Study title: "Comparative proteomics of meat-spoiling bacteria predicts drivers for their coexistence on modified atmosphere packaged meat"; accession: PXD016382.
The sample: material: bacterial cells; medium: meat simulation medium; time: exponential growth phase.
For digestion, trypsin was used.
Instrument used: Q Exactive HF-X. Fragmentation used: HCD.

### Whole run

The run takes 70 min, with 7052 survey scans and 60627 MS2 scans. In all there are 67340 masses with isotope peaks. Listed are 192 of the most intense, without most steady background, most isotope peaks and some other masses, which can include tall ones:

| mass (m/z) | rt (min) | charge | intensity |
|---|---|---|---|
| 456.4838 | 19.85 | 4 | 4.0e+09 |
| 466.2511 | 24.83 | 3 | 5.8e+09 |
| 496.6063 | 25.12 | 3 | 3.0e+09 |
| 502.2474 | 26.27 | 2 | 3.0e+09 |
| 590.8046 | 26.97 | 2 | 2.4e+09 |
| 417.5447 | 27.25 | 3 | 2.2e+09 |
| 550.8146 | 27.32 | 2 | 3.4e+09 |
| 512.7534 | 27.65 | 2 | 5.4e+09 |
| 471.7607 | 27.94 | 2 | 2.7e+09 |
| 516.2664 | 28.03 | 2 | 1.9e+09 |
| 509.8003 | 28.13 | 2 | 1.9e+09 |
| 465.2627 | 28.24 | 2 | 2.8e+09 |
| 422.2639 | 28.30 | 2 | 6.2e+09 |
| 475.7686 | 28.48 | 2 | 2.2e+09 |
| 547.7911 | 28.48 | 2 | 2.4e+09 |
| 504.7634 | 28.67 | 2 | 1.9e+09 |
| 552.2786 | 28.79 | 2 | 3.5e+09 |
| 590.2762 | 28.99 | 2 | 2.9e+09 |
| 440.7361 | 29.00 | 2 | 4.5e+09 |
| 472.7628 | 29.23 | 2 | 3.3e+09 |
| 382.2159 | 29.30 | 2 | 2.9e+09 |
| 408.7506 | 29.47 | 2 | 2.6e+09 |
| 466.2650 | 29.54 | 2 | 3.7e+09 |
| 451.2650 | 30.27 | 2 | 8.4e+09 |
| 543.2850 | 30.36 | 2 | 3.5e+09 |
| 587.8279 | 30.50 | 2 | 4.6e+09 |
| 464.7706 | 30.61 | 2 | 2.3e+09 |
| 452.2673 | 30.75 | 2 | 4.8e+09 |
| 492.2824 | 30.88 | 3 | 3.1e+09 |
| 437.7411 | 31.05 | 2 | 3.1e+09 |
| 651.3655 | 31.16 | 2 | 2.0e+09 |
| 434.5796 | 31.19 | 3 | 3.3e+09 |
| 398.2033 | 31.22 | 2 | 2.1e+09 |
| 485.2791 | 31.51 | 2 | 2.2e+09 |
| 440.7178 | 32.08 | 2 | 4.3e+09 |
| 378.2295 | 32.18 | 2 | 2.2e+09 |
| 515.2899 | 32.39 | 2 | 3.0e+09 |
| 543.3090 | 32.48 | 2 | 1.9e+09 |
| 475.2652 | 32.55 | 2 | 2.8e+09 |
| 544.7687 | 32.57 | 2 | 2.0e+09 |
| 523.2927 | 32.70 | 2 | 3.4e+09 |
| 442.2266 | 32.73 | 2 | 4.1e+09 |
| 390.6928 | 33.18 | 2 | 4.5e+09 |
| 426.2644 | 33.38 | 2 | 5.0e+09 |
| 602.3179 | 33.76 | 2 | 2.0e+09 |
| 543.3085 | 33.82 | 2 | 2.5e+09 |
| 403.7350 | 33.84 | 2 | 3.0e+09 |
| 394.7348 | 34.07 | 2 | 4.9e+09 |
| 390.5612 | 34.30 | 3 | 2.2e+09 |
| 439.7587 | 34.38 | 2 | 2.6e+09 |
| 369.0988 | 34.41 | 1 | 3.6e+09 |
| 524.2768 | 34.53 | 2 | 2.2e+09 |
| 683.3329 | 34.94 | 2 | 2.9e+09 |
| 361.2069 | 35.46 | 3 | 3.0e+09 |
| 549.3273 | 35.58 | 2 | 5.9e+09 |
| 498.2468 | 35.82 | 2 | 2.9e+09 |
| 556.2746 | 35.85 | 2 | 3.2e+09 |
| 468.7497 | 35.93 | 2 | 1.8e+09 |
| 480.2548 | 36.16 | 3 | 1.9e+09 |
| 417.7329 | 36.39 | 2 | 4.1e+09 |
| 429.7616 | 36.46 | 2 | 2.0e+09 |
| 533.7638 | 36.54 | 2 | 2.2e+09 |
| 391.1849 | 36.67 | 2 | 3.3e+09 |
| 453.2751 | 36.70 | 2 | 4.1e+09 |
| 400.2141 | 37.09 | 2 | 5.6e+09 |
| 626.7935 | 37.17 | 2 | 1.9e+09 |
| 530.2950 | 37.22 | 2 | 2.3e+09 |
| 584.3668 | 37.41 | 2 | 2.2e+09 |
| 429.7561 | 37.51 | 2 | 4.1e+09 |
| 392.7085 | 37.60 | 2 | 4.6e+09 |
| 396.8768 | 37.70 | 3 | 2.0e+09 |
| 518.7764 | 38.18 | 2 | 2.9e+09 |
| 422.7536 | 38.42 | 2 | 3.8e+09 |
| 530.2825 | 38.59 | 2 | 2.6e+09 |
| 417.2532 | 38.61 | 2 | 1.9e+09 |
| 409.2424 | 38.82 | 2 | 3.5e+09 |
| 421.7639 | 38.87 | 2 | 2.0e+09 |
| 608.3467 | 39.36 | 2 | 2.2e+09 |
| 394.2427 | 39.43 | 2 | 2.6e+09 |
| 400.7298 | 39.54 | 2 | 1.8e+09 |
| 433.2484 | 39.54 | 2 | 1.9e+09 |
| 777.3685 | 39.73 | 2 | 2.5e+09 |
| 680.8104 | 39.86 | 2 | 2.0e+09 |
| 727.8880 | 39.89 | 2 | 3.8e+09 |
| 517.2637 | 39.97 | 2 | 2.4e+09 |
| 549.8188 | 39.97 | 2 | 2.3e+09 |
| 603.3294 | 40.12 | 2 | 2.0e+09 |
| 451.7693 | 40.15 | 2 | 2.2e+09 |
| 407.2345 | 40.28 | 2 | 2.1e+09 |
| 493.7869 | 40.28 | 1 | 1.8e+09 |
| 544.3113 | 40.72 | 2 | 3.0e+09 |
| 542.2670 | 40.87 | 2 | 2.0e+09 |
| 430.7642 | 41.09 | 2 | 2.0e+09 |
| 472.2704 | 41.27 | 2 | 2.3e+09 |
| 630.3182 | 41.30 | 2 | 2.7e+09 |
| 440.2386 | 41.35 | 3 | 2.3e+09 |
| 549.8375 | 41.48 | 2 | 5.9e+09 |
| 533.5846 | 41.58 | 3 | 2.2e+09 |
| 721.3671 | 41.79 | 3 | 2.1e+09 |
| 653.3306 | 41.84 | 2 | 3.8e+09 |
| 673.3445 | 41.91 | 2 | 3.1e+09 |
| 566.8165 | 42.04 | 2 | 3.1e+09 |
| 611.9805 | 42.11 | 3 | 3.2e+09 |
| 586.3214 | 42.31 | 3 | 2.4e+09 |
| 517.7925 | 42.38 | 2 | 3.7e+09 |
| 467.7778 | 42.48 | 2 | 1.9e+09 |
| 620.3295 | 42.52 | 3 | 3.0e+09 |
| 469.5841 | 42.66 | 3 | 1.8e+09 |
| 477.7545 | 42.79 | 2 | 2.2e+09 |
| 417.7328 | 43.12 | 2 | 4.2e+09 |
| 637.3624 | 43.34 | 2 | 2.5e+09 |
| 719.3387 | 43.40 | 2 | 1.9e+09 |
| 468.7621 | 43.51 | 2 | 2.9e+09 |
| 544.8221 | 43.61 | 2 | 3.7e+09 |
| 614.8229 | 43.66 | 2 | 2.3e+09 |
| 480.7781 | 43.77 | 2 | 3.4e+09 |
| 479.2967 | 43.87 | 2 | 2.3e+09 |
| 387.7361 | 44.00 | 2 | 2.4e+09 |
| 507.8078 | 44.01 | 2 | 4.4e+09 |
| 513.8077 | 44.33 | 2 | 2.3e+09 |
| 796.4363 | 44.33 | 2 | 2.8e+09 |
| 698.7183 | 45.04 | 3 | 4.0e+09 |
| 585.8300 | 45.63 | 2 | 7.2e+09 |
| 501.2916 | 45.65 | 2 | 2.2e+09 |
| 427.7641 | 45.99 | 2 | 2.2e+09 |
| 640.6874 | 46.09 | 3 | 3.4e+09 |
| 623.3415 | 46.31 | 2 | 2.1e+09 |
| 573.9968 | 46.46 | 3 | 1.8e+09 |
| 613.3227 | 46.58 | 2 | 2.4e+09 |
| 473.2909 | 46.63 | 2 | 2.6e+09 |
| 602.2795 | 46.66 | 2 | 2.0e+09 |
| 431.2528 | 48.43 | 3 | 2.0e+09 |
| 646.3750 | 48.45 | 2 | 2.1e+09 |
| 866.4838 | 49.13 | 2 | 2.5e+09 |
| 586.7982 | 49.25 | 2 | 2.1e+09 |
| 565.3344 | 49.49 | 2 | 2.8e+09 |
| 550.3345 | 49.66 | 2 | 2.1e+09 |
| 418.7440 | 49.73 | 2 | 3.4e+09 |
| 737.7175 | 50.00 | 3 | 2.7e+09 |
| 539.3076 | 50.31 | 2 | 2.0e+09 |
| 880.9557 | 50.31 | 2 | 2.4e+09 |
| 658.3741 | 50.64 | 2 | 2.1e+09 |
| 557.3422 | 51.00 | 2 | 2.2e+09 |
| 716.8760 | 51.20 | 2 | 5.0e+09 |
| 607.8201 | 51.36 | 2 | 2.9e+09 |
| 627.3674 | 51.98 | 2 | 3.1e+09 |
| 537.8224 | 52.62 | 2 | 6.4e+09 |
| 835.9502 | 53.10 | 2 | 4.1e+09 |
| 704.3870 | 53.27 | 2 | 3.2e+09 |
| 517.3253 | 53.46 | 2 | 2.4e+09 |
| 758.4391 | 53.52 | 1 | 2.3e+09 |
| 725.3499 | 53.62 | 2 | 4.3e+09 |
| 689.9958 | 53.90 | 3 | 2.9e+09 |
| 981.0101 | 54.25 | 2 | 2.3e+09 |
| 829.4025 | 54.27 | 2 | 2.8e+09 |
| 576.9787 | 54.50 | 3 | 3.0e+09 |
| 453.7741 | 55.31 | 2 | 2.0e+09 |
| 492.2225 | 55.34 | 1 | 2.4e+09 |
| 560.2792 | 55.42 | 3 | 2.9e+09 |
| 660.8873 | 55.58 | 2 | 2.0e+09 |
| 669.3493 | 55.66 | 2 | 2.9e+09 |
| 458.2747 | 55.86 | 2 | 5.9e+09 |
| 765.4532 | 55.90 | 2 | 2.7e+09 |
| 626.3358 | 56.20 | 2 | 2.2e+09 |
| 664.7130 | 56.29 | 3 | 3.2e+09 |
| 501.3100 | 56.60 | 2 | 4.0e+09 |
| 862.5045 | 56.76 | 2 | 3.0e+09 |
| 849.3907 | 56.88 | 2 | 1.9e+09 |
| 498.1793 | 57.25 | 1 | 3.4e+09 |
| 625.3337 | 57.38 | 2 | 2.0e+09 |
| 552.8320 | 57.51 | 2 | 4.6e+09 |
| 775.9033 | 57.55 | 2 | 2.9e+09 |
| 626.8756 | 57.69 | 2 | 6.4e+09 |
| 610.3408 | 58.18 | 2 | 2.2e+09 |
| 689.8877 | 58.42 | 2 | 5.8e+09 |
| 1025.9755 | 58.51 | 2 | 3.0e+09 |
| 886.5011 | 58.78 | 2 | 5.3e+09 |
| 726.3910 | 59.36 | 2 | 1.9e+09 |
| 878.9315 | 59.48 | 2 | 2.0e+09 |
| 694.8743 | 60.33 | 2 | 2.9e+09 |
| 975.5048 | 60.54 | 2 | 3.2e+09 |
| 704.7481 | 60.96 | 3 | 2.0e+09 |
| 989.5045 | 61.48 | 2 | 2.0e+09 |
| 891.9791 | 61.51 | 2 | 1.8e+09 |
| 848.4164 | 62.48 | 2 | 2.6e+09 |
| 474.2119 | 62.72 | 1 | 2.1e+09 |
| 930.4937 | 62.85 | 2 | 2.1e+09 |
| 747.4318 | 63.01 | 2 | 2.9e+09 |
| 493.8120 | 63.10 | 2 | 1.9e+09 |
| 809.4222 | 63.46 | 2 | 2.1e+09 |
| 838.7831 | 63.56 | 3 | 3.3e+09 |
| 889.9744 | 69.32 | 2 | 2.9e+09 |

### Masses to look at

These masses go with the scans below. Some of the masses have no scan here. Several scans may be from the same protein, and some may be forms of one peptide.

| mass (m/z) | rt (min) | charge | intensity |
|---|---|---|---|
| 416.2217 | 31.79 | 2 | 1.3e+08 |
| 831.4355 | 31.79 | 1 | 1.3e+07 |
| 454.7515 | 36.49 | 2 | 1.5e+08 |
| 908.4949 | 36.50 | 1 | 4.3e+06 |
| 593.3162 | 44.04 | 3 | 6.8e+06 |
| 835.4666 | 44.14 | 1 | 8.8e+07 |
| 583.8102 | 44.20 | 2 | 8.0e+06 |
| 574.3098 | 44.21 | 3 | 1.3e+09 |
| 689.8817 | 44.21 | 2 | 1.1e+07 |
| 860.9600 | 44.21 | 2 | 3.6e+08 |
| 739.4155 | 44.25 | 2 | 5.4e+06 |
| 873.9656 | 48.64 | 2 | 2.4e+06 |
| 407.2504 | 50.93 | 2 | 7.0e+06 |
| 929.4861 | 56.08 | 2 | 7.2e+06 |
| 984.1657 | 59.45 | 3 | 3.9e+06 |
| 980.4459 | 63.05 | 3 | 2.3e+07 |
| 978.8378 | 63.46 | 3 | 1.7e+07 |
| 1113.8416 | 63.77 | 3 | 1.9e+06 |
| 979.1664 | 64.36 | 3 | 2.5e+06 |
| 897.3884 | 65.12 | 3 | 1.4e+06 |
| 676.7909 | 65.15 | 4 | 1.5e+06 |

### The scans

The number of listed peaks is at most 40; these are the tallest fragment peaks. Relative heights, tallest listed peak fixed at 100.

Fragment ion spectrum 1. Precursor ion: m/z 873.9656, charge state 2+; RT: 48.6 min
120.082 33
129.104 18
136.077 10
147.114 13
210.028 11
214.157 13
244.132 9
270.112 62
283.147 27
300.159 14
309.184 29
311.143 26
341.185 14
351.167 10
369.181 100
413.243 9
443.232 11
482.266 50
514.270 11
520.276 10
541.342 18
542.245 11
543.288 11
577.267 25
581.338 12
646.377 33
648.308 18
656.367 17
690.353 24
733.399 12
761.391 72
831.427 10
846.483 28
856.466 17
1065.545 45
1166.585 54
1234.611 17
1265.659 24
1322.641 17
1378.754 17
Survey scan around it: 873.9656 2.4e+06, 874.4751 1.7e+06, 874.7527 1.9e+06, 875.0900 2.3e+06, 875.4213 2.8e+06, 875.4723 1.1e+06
Proposed peptides: {"[+26.0157]-ENVLVTPHTAFYTTK": 0.90}
Peaks accounted for: 369.181 -> b3, 270.112 -> b2, 1166.585 -> y10, 482.266 -> b4, 1065.545 -> y9, 120.082 -> imm F, 283.147 -> int(FY-CO), 311.143 -> int(FY), 1265.659 -> y11, 129.104 -> y1-H2O, 1378.754 -> y12, 341.185 -> a3, 147.114 -> y1, 581.338 -> b5, 351.167 -> b3-H2O, 831.427 -> y7, 136.077 -> imm Y

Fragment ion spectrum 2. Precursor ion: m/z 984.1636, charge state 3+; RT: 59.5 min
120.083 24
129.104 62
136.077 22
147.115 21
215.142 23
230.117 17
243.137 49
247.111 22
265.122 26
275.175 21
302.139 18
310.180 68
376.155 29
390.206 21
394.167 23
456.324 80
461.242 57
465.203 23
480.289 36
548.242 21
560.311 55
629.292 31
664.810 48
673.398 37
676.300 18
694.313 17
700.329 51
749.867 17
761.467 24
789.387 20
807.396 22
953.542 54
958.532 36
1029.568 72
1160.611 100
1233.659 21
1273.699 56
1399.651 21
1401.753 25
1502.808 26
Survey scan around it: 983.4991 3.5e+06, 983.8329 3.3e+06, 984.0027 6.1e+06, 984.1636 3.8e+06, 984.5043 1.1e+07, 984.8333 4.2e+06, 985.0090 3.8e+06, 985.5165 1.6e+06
Proposed peptides: {"AVLEM[+15.9949]VHQSMDAAVAFANGETPAIAVKY as its M+1 isotope": 0.40, "AVLEMVHQSM[+15.9949]DAAVAFANGETPAIAVKY as its M+1 isotope": 0.30, "AVLEM[+15.9949]VHQSMDAAVAFAN[+0.9840]GETPAIAVKY": 0.20}
Fragments explained for the leading candidate: 310.180 -> y2, 700.329 -> b13(2+), 664.810 -> b12(2+), 480.289 -> y4, 629.292 -> b11(2+), 761.467 -> y7, 120.083 -> imm F, 136.077 -> imm Y, 1233.659 -> y12, 1399.651 -> b13, 749.867 -> b14(2+)

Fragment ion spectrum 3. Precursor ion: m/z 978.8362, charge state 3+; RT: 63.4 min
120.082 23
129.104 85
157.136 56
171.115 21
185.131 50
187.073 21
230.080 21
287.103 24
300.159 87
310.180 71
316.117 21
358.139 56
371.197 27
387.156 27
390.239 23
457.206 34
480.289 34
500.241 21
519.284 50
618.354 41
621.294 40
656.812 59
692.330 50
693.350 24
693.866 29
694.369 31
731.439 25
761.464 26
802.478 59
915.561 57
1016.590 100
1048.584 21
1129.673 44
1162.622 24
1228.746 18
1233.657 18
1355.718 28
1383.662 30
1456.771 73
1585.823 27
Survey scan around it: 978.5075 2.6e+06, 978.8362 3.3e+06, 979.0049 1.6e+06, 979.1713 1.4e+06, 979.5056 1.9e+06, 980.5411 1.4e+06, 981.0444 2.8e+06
Proposed peptides: {"AVLEMVHQSMDAAVAFANGETPAIAVKY as its M+1 isotope": 0.90}
Peaks accounted for: 310.180 -> y2, 656.812 -> b12(2+), 692.330 -> b13(2+), 621.294 -> b11(2+), 480.289 -> y4, 1383.662 -> b13, 761.464 -> y7, 1162.622 -> y11, 120.082 -> imm F, 171.115 -> b2, 1048.584 -> y10, 1233.657 -> y12

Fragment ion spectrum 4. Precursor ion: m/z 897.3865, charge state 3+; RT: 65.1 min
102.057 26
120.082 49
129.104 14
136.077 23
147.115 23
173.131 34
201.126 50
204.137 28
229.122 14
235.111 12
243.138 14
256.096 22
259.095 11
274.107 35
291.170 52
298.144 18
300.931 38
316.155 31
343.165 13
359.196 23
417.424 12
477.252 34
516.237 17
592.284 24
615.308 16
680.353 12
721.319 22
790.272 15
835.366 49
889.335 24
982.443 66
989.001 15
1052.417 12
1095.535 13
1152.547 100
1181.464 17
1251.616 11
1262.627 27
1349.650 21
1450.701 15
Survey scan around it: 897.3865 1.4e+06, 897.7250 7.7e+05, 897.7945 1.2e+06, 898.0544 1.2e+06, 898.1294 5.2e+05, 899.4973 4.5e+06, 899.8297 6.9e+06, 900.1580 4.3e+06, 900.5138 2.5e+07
Proposed peptides: {"ISDFGMDVYEEEVGLFNEDWSGK + an aluminium ion in place of three protons (+23.958 Da) (site open)": 0.90}
Peaks accounted for: 1152.547 -> y10, 982.443 -> y8, 291.170 -> y3, 201.126 -> b2, 120.082 -> imm F, 835.366 -> y7, 477.252 -> y4, 173.131 -> a2, 316.155 -> b3, 204.137 -> y2, 102.057 -> imm E, 889.335 -> b8, 592.284 -> y5, 136.077 -> imm Y, 147.115 -> y1, 721.319 -> y6, 298.144 -> b3-H2O, 1181.464 -> b10, 790.272 -> b7, 129.104 -> y1-H2O, 229.122 -> int(EV), 1095.535 -> y9, 1052.417 -> b9, 259.095 -> int(EE), 1251.616 -> y11

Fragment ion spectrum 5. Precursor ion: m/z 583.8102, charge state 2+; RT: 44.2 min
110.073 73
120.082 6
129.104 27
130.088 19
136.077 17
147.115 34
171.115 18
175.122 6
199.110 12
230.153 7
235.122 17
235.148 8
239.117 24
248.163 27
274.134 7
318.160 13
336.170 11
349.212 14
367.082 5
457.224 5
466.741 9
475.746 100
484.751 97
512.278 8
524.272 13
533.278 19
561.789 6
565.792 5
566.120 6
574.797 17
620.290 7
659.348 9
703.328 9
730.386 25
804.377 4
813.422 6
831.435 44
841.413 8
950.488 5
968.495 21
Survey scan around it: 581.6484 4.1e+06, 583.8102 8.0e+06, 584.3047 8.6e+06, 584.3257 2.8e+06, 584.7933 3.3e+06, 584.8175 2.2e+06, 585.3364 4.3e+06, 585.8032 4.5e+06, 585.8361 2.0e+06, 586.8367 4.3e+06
Proposed peptides: {"TPHTAFYTTK": 0.90}
Peaks accounted for: 475.746 -> y8-H2O(2+), 484.751 -> y8(2+), 110.073 -> imm H, 831.435 -> y7, 147.115 -> y1, 248.163 -> y2, 129.104 -> y1-H2O, 730.386 -> y6, 239.117 -> int(HT), 968.495 -> y8, 533.278 -> y9(2+), 130.088 -> y1-NH3, 171.115 -> a2, 136.077 -> imm Y, 574.797 -> parent-H2O(2+), 235.122 -> int(PH), 349.212 -> y3, 524.272 -> y9-H2O(2+), 318.160 -> b3-H2O, 199.110 -> b2, 336.170 -> b3, 659.348 -> y5, 512.278 -> y4, 230.153 -> y2-H2O, 813.422 -> y7-H2O, 120.082 -> imm F, 457.224 -> int(HTAF), 950.488 -> y8-H2O

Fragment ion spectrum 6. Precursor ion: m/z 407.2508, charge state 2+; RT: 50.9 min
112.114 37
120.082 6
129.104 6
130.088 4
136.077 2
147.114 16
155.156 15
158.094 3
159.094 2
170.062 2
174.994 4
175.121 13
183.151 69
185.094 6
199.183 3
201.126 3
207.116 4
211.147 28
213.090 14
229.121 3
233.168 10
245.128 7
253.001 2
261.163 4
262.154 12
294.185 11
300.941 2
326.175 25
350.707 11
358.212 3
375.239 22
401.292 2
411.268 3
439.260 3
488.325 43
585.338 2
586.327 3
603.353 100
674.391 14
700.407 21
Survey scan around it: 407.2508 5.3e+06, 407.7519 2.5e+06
Proposed peptides: {"[+26.0157]-IADLISR": 0.75}
Peaks accounted for: 603.353 -> y5, 183.151 -> a2, 488.325 -> y4, 112.114 -> a1, 211.147 -> b2, 326.175 -> b3, 375.239 -> y3, 674.391 -> y6, 175.121 -> y1, 262.154 -> y2, 245.128 -> y2-NH3, 229.121 -> int(DL), 201.126 -> int(IS), 586.327 -> y5-NH3, 158.094 -> y1-NH3, 358.212 -> y3-NH3, 439.260 -> b4, 411.268 -> a4, 585.338 -> y5-H2O

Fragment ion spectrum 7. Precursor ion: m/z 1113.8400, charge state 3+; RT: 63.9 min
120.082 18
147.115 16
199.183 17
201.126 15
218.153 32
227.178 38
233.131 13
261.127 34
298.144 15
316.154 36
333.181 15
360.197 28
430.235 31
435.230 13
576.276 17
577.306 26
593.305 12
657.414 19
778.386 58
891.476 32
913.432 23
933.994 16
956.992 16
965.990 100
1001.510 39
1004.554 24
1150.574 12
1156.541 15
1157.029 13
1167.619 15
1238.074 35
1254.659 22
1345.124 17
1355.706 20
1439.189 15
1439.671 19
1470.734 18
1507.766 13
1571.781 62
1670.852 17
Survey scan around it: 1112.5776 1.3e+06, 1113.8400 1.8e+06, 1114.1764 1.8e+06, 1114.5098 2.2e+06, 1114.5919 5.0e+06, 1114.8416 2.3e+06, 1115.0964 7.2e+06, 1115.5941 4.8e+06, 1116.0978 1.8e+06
Against scan 4, this peptide measures about 649.36 Da heavier. Recurring here: scan 4's b2, b3 and y1.
Proposed peptides: {"ISDFGMDVYEEEVGLFNEDWSGKDFPDAK": 0.90}
Peaks accounted for: 316.154 -> b3, 1238.074 -> y21(2+), 218.153 -> y2, 430.235 -> y4, 577.306 -> y5, 913.432 -> y16(2+), 120.082 -> imm F, 1345.124 -> y23(2+), 147.115 -> y1, 298.144 -> b3-H2O, 333.181 -> y3, 201.126 -> b2, 1156.541 -> y20(2+), 1150.574 -> y10
Likely interfering peptide: LLAPYVTDTSYLLGQLM[+15.9949]ADK (2+, m/z 1114.59): 227.178 -> b2, 593.305 -> y5, 778.386 -> y7, 891.476 -> y8, 1004.554 -> y9, 1167.619 -> y10, 1254.659 -> y11, 1355.706 -> y12, 1470.734 -> y13, 1571.781 -> y14, 1670.852 -> y15

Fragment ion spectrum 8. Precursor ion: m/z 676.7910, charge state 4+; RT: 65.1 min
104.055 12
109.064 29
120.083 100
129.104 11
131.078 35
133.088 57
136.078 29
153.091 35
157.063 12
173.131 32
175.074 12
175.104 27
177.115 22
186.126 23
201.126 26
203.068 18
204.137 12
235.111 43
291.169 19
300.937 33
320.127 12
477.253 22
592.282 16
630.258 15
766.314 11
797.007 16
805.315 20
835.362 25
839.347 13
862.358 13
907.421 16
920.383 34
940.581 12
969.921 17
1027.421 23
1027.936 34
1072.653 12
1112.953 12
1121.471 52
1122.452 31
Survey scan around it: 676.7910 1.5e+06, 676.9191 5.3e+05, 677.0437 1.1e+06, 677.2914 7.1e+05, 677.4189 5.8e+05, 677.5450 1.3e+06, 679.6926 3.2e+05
Proposed peptides: {"ISDFGMDVYEEEVGLFNEDWSGK plus a calcium ion in place of two protons (+37.947 Da), site not determined": 0.40}
Peaks accounted for: 120.083 -> imm F, 1121.471 -> y19(2+), 920.383 -> y15(2+), 173.131 -> a2, 136.078 -> imm Y, 201.126 -> b2, 835.362 -> y7, 186.126 -> y2-H2O, 1027.421 -> y17(2+), 477.253 -> y4, 291.169 -> y3, 203.068 -> int(SD), 969.921 -> y16(2+), 592.282 -> y5, 204.137 -> y2, 104.055 -> imm M, 175.074 -> int(SD-CO), 320.127 -> int(DFG), 1112.953 -> y19-NH3(2+), 766.314 -> b7, 129.104 -> y1-H2O

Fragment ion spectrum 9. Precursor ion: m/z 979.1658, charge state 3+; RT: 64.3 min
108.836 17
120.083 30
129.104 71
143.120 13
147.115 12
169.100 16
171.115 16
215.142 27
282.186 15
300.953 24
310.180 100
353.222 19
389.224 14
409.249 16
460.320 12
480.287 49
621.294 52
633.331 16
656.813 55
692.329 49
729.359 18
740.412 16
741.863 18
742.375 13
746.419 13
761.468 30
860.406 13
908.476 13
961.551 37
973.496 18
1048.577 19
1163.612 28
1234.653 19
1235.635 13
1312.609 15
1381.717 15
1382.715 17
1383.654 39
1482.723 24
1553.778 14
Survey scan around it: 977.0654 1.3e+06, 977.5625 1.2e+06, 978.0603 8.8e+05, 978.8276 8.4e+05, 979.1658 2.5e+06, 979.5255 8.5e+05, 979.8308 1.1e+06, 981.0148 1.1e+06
Proposed peptides: {"AVLEMVHQSMDAAVAFAN[+0.9840]GETPAIAVKY as its M+1 isotope": 0.90}
Peaks accounted for: 310.180 -> y2, 656.813 -> b12(2+), 621.294 -> b11(2+), 692.329 -> b13(2+), 480.287 -> y4, 1383.654 -> b13, 761.468 -> y7, 120.083 -> imm F, 1163.612 -> y11, 1482.723 -> b14, 353.222 -> int(PAIA), 1234.653 -> y12, 1048.577 -> y10, 741.863 -> b14(2+), 1382.715 -> y13+i, 409.249 -> y3, 169.100 -> int(PA), 171.115 -> b2, 282.186 -> int(PAI), 1312.609 -> b12, 1381.717 -> y13, 389.224 -> int(AVAF), 908.476 -> b8, 143.120 -> a2

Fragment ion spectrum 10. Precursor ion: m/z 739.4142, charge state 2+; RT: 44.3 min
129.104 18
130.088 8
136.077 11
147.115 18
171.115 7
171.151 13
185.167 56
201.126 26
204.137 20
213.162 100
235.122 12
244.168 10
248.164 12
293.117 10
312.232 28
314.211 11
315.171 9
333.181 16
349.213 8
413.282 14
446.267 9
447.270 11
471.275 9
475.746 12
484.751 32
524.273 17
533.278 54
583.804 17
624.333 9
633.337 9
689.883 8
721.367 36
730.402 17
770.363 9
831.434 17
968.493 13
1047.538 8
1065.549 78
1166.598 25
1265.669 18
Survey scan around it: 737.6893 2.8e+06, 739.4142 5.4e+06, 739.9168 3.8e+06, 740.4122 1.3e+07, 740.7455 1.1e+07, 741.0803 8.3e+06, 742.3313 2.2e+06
Relative to scan 5, the neutral mass is about 311.21 Da heavier. The peaks in common include scan 5's y1, y2, y3, y7, y8, y8(2+) and y9(2+).
Proposed peptides: {"VLVTPHTAFYTTK": 0.99}
Peaks accounted for: 213.162 -> b2, 1065.549 -> y9, 185.167 -> a2, 533.278 -> y9(2+), 484.751 -> y8(2+), 312.232 -> b3, 201.126 -> int(VT), 1166.598 -> y10, 1265.669 -> y11, 147.115 -> y1, 129.104 -> y1-H2O, 583.804 -> y10(2+), 524.273 -> y9-H2O(2+), 831.434 -> y7, 413.282 -> b4, 968.493 -> y8, 475.746 -> y8-H2O(2+), 248.164 -> y2, 235.122 -> int(PH), 314.211 -> int(LVT), 136.077 -> imm Y, 633.337 -> y11(2+), 624.333 -> y11-H2O(2+), 689.883 -> y12(2+), 349.213 -> y3, 130.088 -> y1-NH3, 1047.538 -> y9-H2O

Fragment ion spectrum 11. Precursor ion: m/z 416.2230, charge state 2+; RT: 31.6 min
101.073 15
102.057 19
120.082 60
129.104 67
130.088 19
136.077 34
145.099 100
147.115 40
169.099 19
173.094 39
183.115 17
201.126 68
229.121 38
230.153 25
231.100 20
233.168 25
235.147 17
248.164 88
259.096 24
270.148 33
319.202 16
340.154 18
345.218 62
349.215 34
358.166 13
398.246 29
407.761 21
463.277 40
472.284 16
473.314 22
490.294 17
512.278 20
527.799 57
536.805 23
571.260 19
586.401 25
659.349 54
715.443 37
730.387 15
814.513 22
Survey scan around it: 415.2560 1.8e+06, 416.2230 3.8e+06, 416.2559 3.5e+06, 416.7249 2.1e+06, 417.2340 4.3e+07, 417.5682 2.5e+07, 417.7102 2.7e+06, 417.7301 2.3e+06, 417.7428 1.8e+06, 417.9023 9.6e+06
Against scan 5, the neutral mass is about 335.17 Da lighter. Shared peaks include that scan's y1, y2, y3, y4, y5 and y6.
Proposed peptides: {"TAFYTTK": 0.99}
Peaks accounted for: 145.099 -> a2, 248.164 -> y2, 129.104 -> y1-H2O, 120.082 -> imm F, 659.349 -> y5, 147.115 -> y1, 173.094 -> b2, 136.077 -> imm Y, 349.215 -> y3, 230.153 -> y2-H2O, 512.278 -> y4, 130.088 -> y1-NH3, 730.387 -> y6

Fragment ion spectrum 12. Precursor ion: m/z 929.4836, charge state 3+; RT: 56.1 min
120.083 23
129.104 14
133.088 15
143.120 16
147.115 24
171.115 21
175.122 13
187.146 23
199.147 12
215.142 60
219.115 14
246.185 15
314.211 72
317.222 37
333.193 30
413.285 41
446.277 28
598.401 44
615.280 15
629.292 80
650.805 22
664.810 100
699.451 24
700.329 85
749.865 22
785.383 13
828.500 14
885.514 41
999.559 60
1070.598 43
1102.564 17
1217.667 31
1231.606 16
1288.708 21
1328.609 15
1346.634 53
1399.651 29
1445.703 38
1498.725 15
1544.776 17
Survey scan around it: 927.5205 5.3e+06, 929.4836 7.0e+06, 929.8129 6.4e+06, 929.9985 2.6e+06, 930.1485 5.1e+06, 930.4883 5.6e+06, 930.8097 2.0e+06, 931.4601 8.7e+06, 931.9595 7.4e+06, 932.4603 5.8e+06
Proposed peptides: {"AVLEM[+15.9949]VHQSMDAAVAFANGETPAIAVK": 0.50, "AVLEMVHQSM[+15.9949]DAAVAFANGETPAIAVK": 0.40}
Too few site-determining ions to place the modification firmly.
Fragments explained for the leading candidate: 664.810 -> b12(2+), 700.329 -> b13(2+), 629.292 -> b11(2+), 999.559 -> y10, 598.401 -> y6, 1070.598 -> y11, 885.514 -> y9, 413.285 -> y4-NH3, 317.222 -> y3, 1217.667 -> y12, 1399.651 -> b13, 699.451 -> y7, 147.115 -> y1, 120.083 -> imm F, 749.865 -> b14(2+), 1288.708 -> y13, 171.115 -> b2, 143.120 -> a2, 246.185 -> y2, 1328.609 -> b12, 1498.725 -> b14, 828.500 -> y8, 219.115 -> int(AF), 129.104 -> y1-H2O, 785.383 -> b15(2+)
Likely interfering peptide: TLVVVDEDNENAILSAR (2+, m/z 929.49): 175.122 -> y1, 215.142 -> b2, 314.211 -> b3, 333.193 -> y3, 446.277 -> y4, 1102.564 -> y10, 1231.606 -> y11, 1346.634 -> y12, 1445.703 -> y13, 1544.776 -> y14

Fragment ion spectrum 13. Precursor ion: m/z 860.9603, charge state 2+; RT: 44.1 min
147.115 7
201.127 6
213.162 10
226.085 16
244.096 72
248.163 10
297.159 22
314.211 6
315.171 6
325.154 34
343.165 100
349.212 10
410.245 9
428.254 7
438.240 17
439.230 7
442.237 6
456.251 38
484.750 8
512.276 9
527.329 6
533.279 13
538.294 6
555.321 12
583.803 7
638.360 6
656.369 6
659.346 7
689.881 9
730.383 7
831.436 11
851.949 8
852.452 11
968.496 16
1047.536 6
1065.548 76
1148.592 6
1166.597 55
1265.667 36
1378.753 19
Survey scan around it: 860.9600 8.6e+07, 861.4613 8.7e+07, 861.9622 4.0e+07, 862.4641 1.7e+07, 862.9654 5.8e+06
Compared with scan 1, this peptide measures about 26.01 Da lighter. The peaks in common include scan 1's y1, y7, y9, y10, y11 and y12. Moved by the same mass: scan 1's b2 to 244.096, b3 to 343.165, b4 to 456.251, b5 to 555.321.
Proposed peptides: {"ENVLVTPHTAFYTTK": 0.99}
Peaks accounted for: 343.165 -> b3, 1065.548 -> y9, 244.096 -> b2, 1166.597 -> y10, 456.251 -> b4, 1265.667 -> y11, 325.154 -> b3-H2O, 1378.753 -> y12, 438.240 -> b4-H2O, 226.085 -> b2-H2O, 968.496 -> y8, 533.279 -> y9(2+), 555.321 -> b5, 852.452 -> parent-NH3(2+), 831.436 -> y7, 213.162 -> int(VL), 248.163 -> y2, 349.212 -> y3, 689.881 -> y12(2+), 512.276 -> y4, 851.949 -> parent-H2O(2+), 484.750 -> y8(2+), 730.383 -> y6, 659.346 -> y5, 428.254 -> a4, 583.803 -> y10(2+), 147.115 -> y1, 315.171 -> a3, 314.211 -> int(LVT), 638.360 -> b6-H2O, 656.369 -> b6, 1047.536 -> y9-H2O, 538.294 -> b5-NH3, 201.127 -> int(VT), 1148.592 -> y10-H2O

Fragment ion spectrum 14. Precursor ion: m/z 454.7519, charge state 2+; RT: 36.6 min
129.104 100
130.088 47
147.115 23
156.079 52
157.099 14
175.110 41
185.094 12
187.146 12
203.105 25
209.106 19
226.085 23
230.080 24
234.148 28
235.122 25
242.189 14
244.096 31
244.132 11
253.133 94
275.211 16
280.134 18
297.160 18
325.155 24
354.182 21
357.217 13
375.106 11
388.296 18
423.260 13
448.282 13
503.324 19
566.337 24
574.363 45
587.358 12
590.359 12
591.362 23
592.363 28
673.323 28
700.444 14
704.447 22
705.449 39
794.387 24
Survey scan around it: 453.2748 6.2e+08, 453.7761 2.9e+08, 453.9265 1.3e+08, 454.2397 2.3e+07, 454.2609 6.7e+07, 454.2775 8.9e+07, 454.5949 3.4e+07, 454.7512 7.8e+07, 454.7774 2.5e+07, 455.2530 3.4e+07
Compared with scan 13, this peptide measures about 812.42 Da lighter. Recurring here: that scan's b2. Shifted by that mass: that scan's y8 to 156.079 (y1 here), y9 to 253.133 (y2 here), y10 to 354.182 (y3 here), y12 to 566.337 (y5 here).
Proposed peptides: {"ENVLVTPH": 0.99}
Peaks accounted for: 253.133 -> y2, 156.079 -> y1, 244.096 -> b2, 235.122 -> y2-H2O, 325.155 -> b3-H2O, 566.337 -> y5, 226.085 -> b2-H2O, 354.182 -> y3

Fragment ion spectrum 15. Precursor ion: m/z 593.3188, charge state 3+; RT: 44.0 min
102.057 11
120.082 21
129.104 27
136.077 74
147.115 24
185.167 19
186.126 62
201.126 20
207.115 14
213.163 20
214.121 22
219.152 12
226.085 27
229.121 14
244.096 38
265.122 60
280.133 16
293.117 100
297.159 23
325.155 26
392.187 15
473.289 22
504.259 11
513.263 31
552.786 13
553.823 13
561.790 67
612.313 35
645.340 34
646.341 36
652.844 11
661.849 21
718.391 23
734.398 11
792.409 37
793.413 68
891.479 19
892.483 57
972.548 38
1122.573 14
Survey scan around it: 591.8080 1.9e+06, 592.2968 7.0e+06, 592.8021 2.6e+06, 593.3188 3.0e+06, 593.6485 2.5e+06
Compared with scan 13, the neutral mass is about 57.03 Da heavier. Recurring here: scan 13's b2 and y1. Moved by the same mass, divided by the ion's charge: that scan's y8(2+) to 513.263, y9 to 1122.573, y9(2+) to 561.790, y10(2+) to 612.313, y12(2+) to 718.391.
Proposed peptides: {"ENVLVTPH[+57.0215]TAFYTTK": 0.65}
Peaks accounted for: 136.077 -> imm Y, 561.790 -> y9(2+), 244.096 -> b2, 612.313 -> y10(2+), 513.263 -> y8(2+), 129.104 -> y1-H2O, 226.085 -> b2-H2O, 325.155 -> b3-H2O, 147.115 -> y1, 718.391 -> y12(2+), 120.082 -> imm F, 661.849 -> y11(2+), 1122.573 -> y9, 552.786 -> y9-H2O(2+), 102.057 -> a1, 652.844 -> y11-H2O(2+), 504.259 -> y8-H2O(2+)

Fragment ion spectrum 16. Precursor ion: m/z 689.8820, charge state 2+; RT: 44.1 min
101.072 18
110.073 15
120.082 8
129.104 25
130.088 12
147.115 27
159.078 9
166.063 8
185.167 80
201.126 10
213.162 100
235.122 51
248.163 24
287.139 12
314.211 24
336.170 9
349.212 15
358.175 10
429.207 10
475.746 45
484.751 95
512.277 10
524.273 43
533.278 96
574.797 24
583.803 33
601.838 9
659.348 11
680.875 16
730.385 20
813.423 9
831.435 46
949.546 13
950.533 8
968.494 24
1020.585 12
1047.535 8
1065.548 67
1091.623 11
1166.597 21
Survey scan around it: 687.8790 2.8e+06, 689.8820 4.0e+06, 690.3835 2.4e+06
Relative to scan 10, the neutral mass is about 99.06 Da lighter. Recurring here: scan 10's y3, y7, y8, y8(2+), y9, y9(2+), y10 and y10(2+). Shifted by that mass: that scan's b3 to 213.162 (b2 here), b4 to 314.211 (b3 here).
Proposed peptides: {"LVTPHTAFYTTK": 0.99}
Peaks accounted for: 213.162 -> b2, 533.278 -> y9(2+), 484.751 -> y8(2+), 185.167 -> a2, 1065.548 -> y9, 235.122 -> int(PH), 831.435 -> y7, 475.746 -> y8-H2O(2+), 524.273 -> y9-H2O(2+), 583.803 -> y10(2+), 147.115 -> y1, 129.104 -> y1-H2O, 574.797 -> y10-H2O(2+), 968.494 -> y8, 248.163 -> y2, 314.211 -> b3, 1166.597 -> y10, 730.385 -> y6, 680.875 -> parent-H2O(2+), 110.073 -> imm H, 349.212 -> y3, 130.088 -> y1-NH3, 659.348 -> y5, 201.126 -> int(VT), 512.277 -> y4, 813.423 -> y7-H2O, 336.170 -> int(TPH), 120.082 -> imm F, 1047.535 -> y9-H2O

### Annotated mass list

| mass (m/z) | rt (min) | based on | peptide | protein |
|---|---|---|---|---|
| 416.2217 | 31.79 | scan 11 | TAFYTTK | D-2-hydroxyacid dehydrogenase (A0AB35FX83) |
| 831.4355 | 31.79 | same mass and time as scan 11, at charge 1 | TAFYTTK | D-2-hydroxyacid dehydrogenase (A0AB35FX83) |
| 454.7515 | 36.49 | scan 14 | ENVLVTPH | D-2-hydroxyacid dehydrogenase (A0AB35FX83) |
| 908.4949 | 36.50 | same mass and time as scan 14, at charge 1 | ENVLVTPH | D-2-hydroxyacid dehydrogenase (A0AB35FX83) |
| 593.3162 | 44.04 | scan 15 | ENVLVTPH[+57.0215]TAFYTTK (uncertain) | D-2-hydroxyacid dehydrogenase (A0AB35FX83), if the peptide is right |
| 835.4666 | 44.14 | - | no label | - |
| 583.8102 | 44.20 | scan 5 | TPHTAFYTTK | D-2-hydroxyacid dehydrogenase (A0AB35FX83) |
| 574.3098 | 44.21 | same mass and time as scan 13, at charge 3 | ENVLVTPHTAFYTTK | D-2-hydroxyacid dehydrogenase (A0AB35FX83) |
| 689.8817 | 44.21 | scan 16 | LVTPHTAFYTTK | D-2-hydroxyacid dehydrogenase (A0AB35FX83) |
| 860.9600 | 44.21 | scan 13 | ENVLVTPHTAFYTTK | D-2-hydroxyacid dehydrogenase (A0AB35FX83) |
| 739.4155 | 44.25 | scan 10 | VLVTPHTAFYTTK | D-2-hydroxyacid dehydrogenase (A0AB35FX83) |
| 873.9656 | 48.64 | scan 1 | [+26.0157]-ENVLVTPHTAFYTTK | D-2-hydroxyacid dehydrogenase (A0AB35FX83) |
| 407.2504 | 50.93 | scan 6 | [+26.0157]-IADLISR (uncertain) | D-2-hydroxyacid dehydrogenase (A0AB35FX83), if the peptide is right |
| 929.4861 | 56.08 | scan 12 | AVLEM[+15.9949]VHQSMDAAVAFANGETPAIAVK (site uncertain) | D-2-hydroxyacid dehydrogenase (A0AB35FX83) |
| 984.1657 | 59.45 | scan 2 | AVLEM[+15.9949]VHQSMDAAVAFANGETPAIAVKY as its M+1 isotope (modification uncertain) | D-2-hydroxyacid dehydrogenase (A0AB35FX83) |
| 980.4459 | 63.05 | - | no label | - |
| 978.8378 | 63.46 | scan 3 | AVLEMVHQSMDAAVAFANGETPAIAVKY as its M+1 isotope | D-2-hydroxyacid dehydrogenase (A0AB35FX83) |
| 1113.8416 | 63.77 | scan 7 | ISDFGMDVYEEEVGLFNEDWSGKDFPDAK | D-2-hydroxyacid dehydrogenase (A0AB35FX83) |
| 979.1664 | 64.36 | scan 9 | AVLEMVHQSMDAAVAFAN[+0.9840]GETPAIAVKY as its M+1 isotope | D-2-hydroxyacid dehydrogenase (A0AB35FX83) |
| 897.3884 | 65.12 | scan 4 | ISDFGMDVYEEEVGLFNEDWSGK plus an aluminium ion in place of three protons (+23.958 Da), site not determined | D-2-hydroxyacid dehydrogenase (A0AB35FX83) |
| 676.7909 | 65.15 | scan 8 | ISDFGMDVYEEEVGLFNEDWSGK with a calcium ion in place of two protons (+37.947 Da); the site is not settled (only a guess) | D-2-hydroxyacid dehydrogenase (A0AB35FX83), if the peptide is right |

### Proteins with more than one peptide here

- Scans 1, 2, 3, 4, 5, 7, 9, 10, 11, 12, 13, 14 and 16: 10 peptides of D-2-hydroxyacid dehydrogenase (KII88_01700, A0AB35FX83). These scans cover residues 253-281 and 289-331 of its 331 residues. Scans 6, 8 and 15 may belong here too.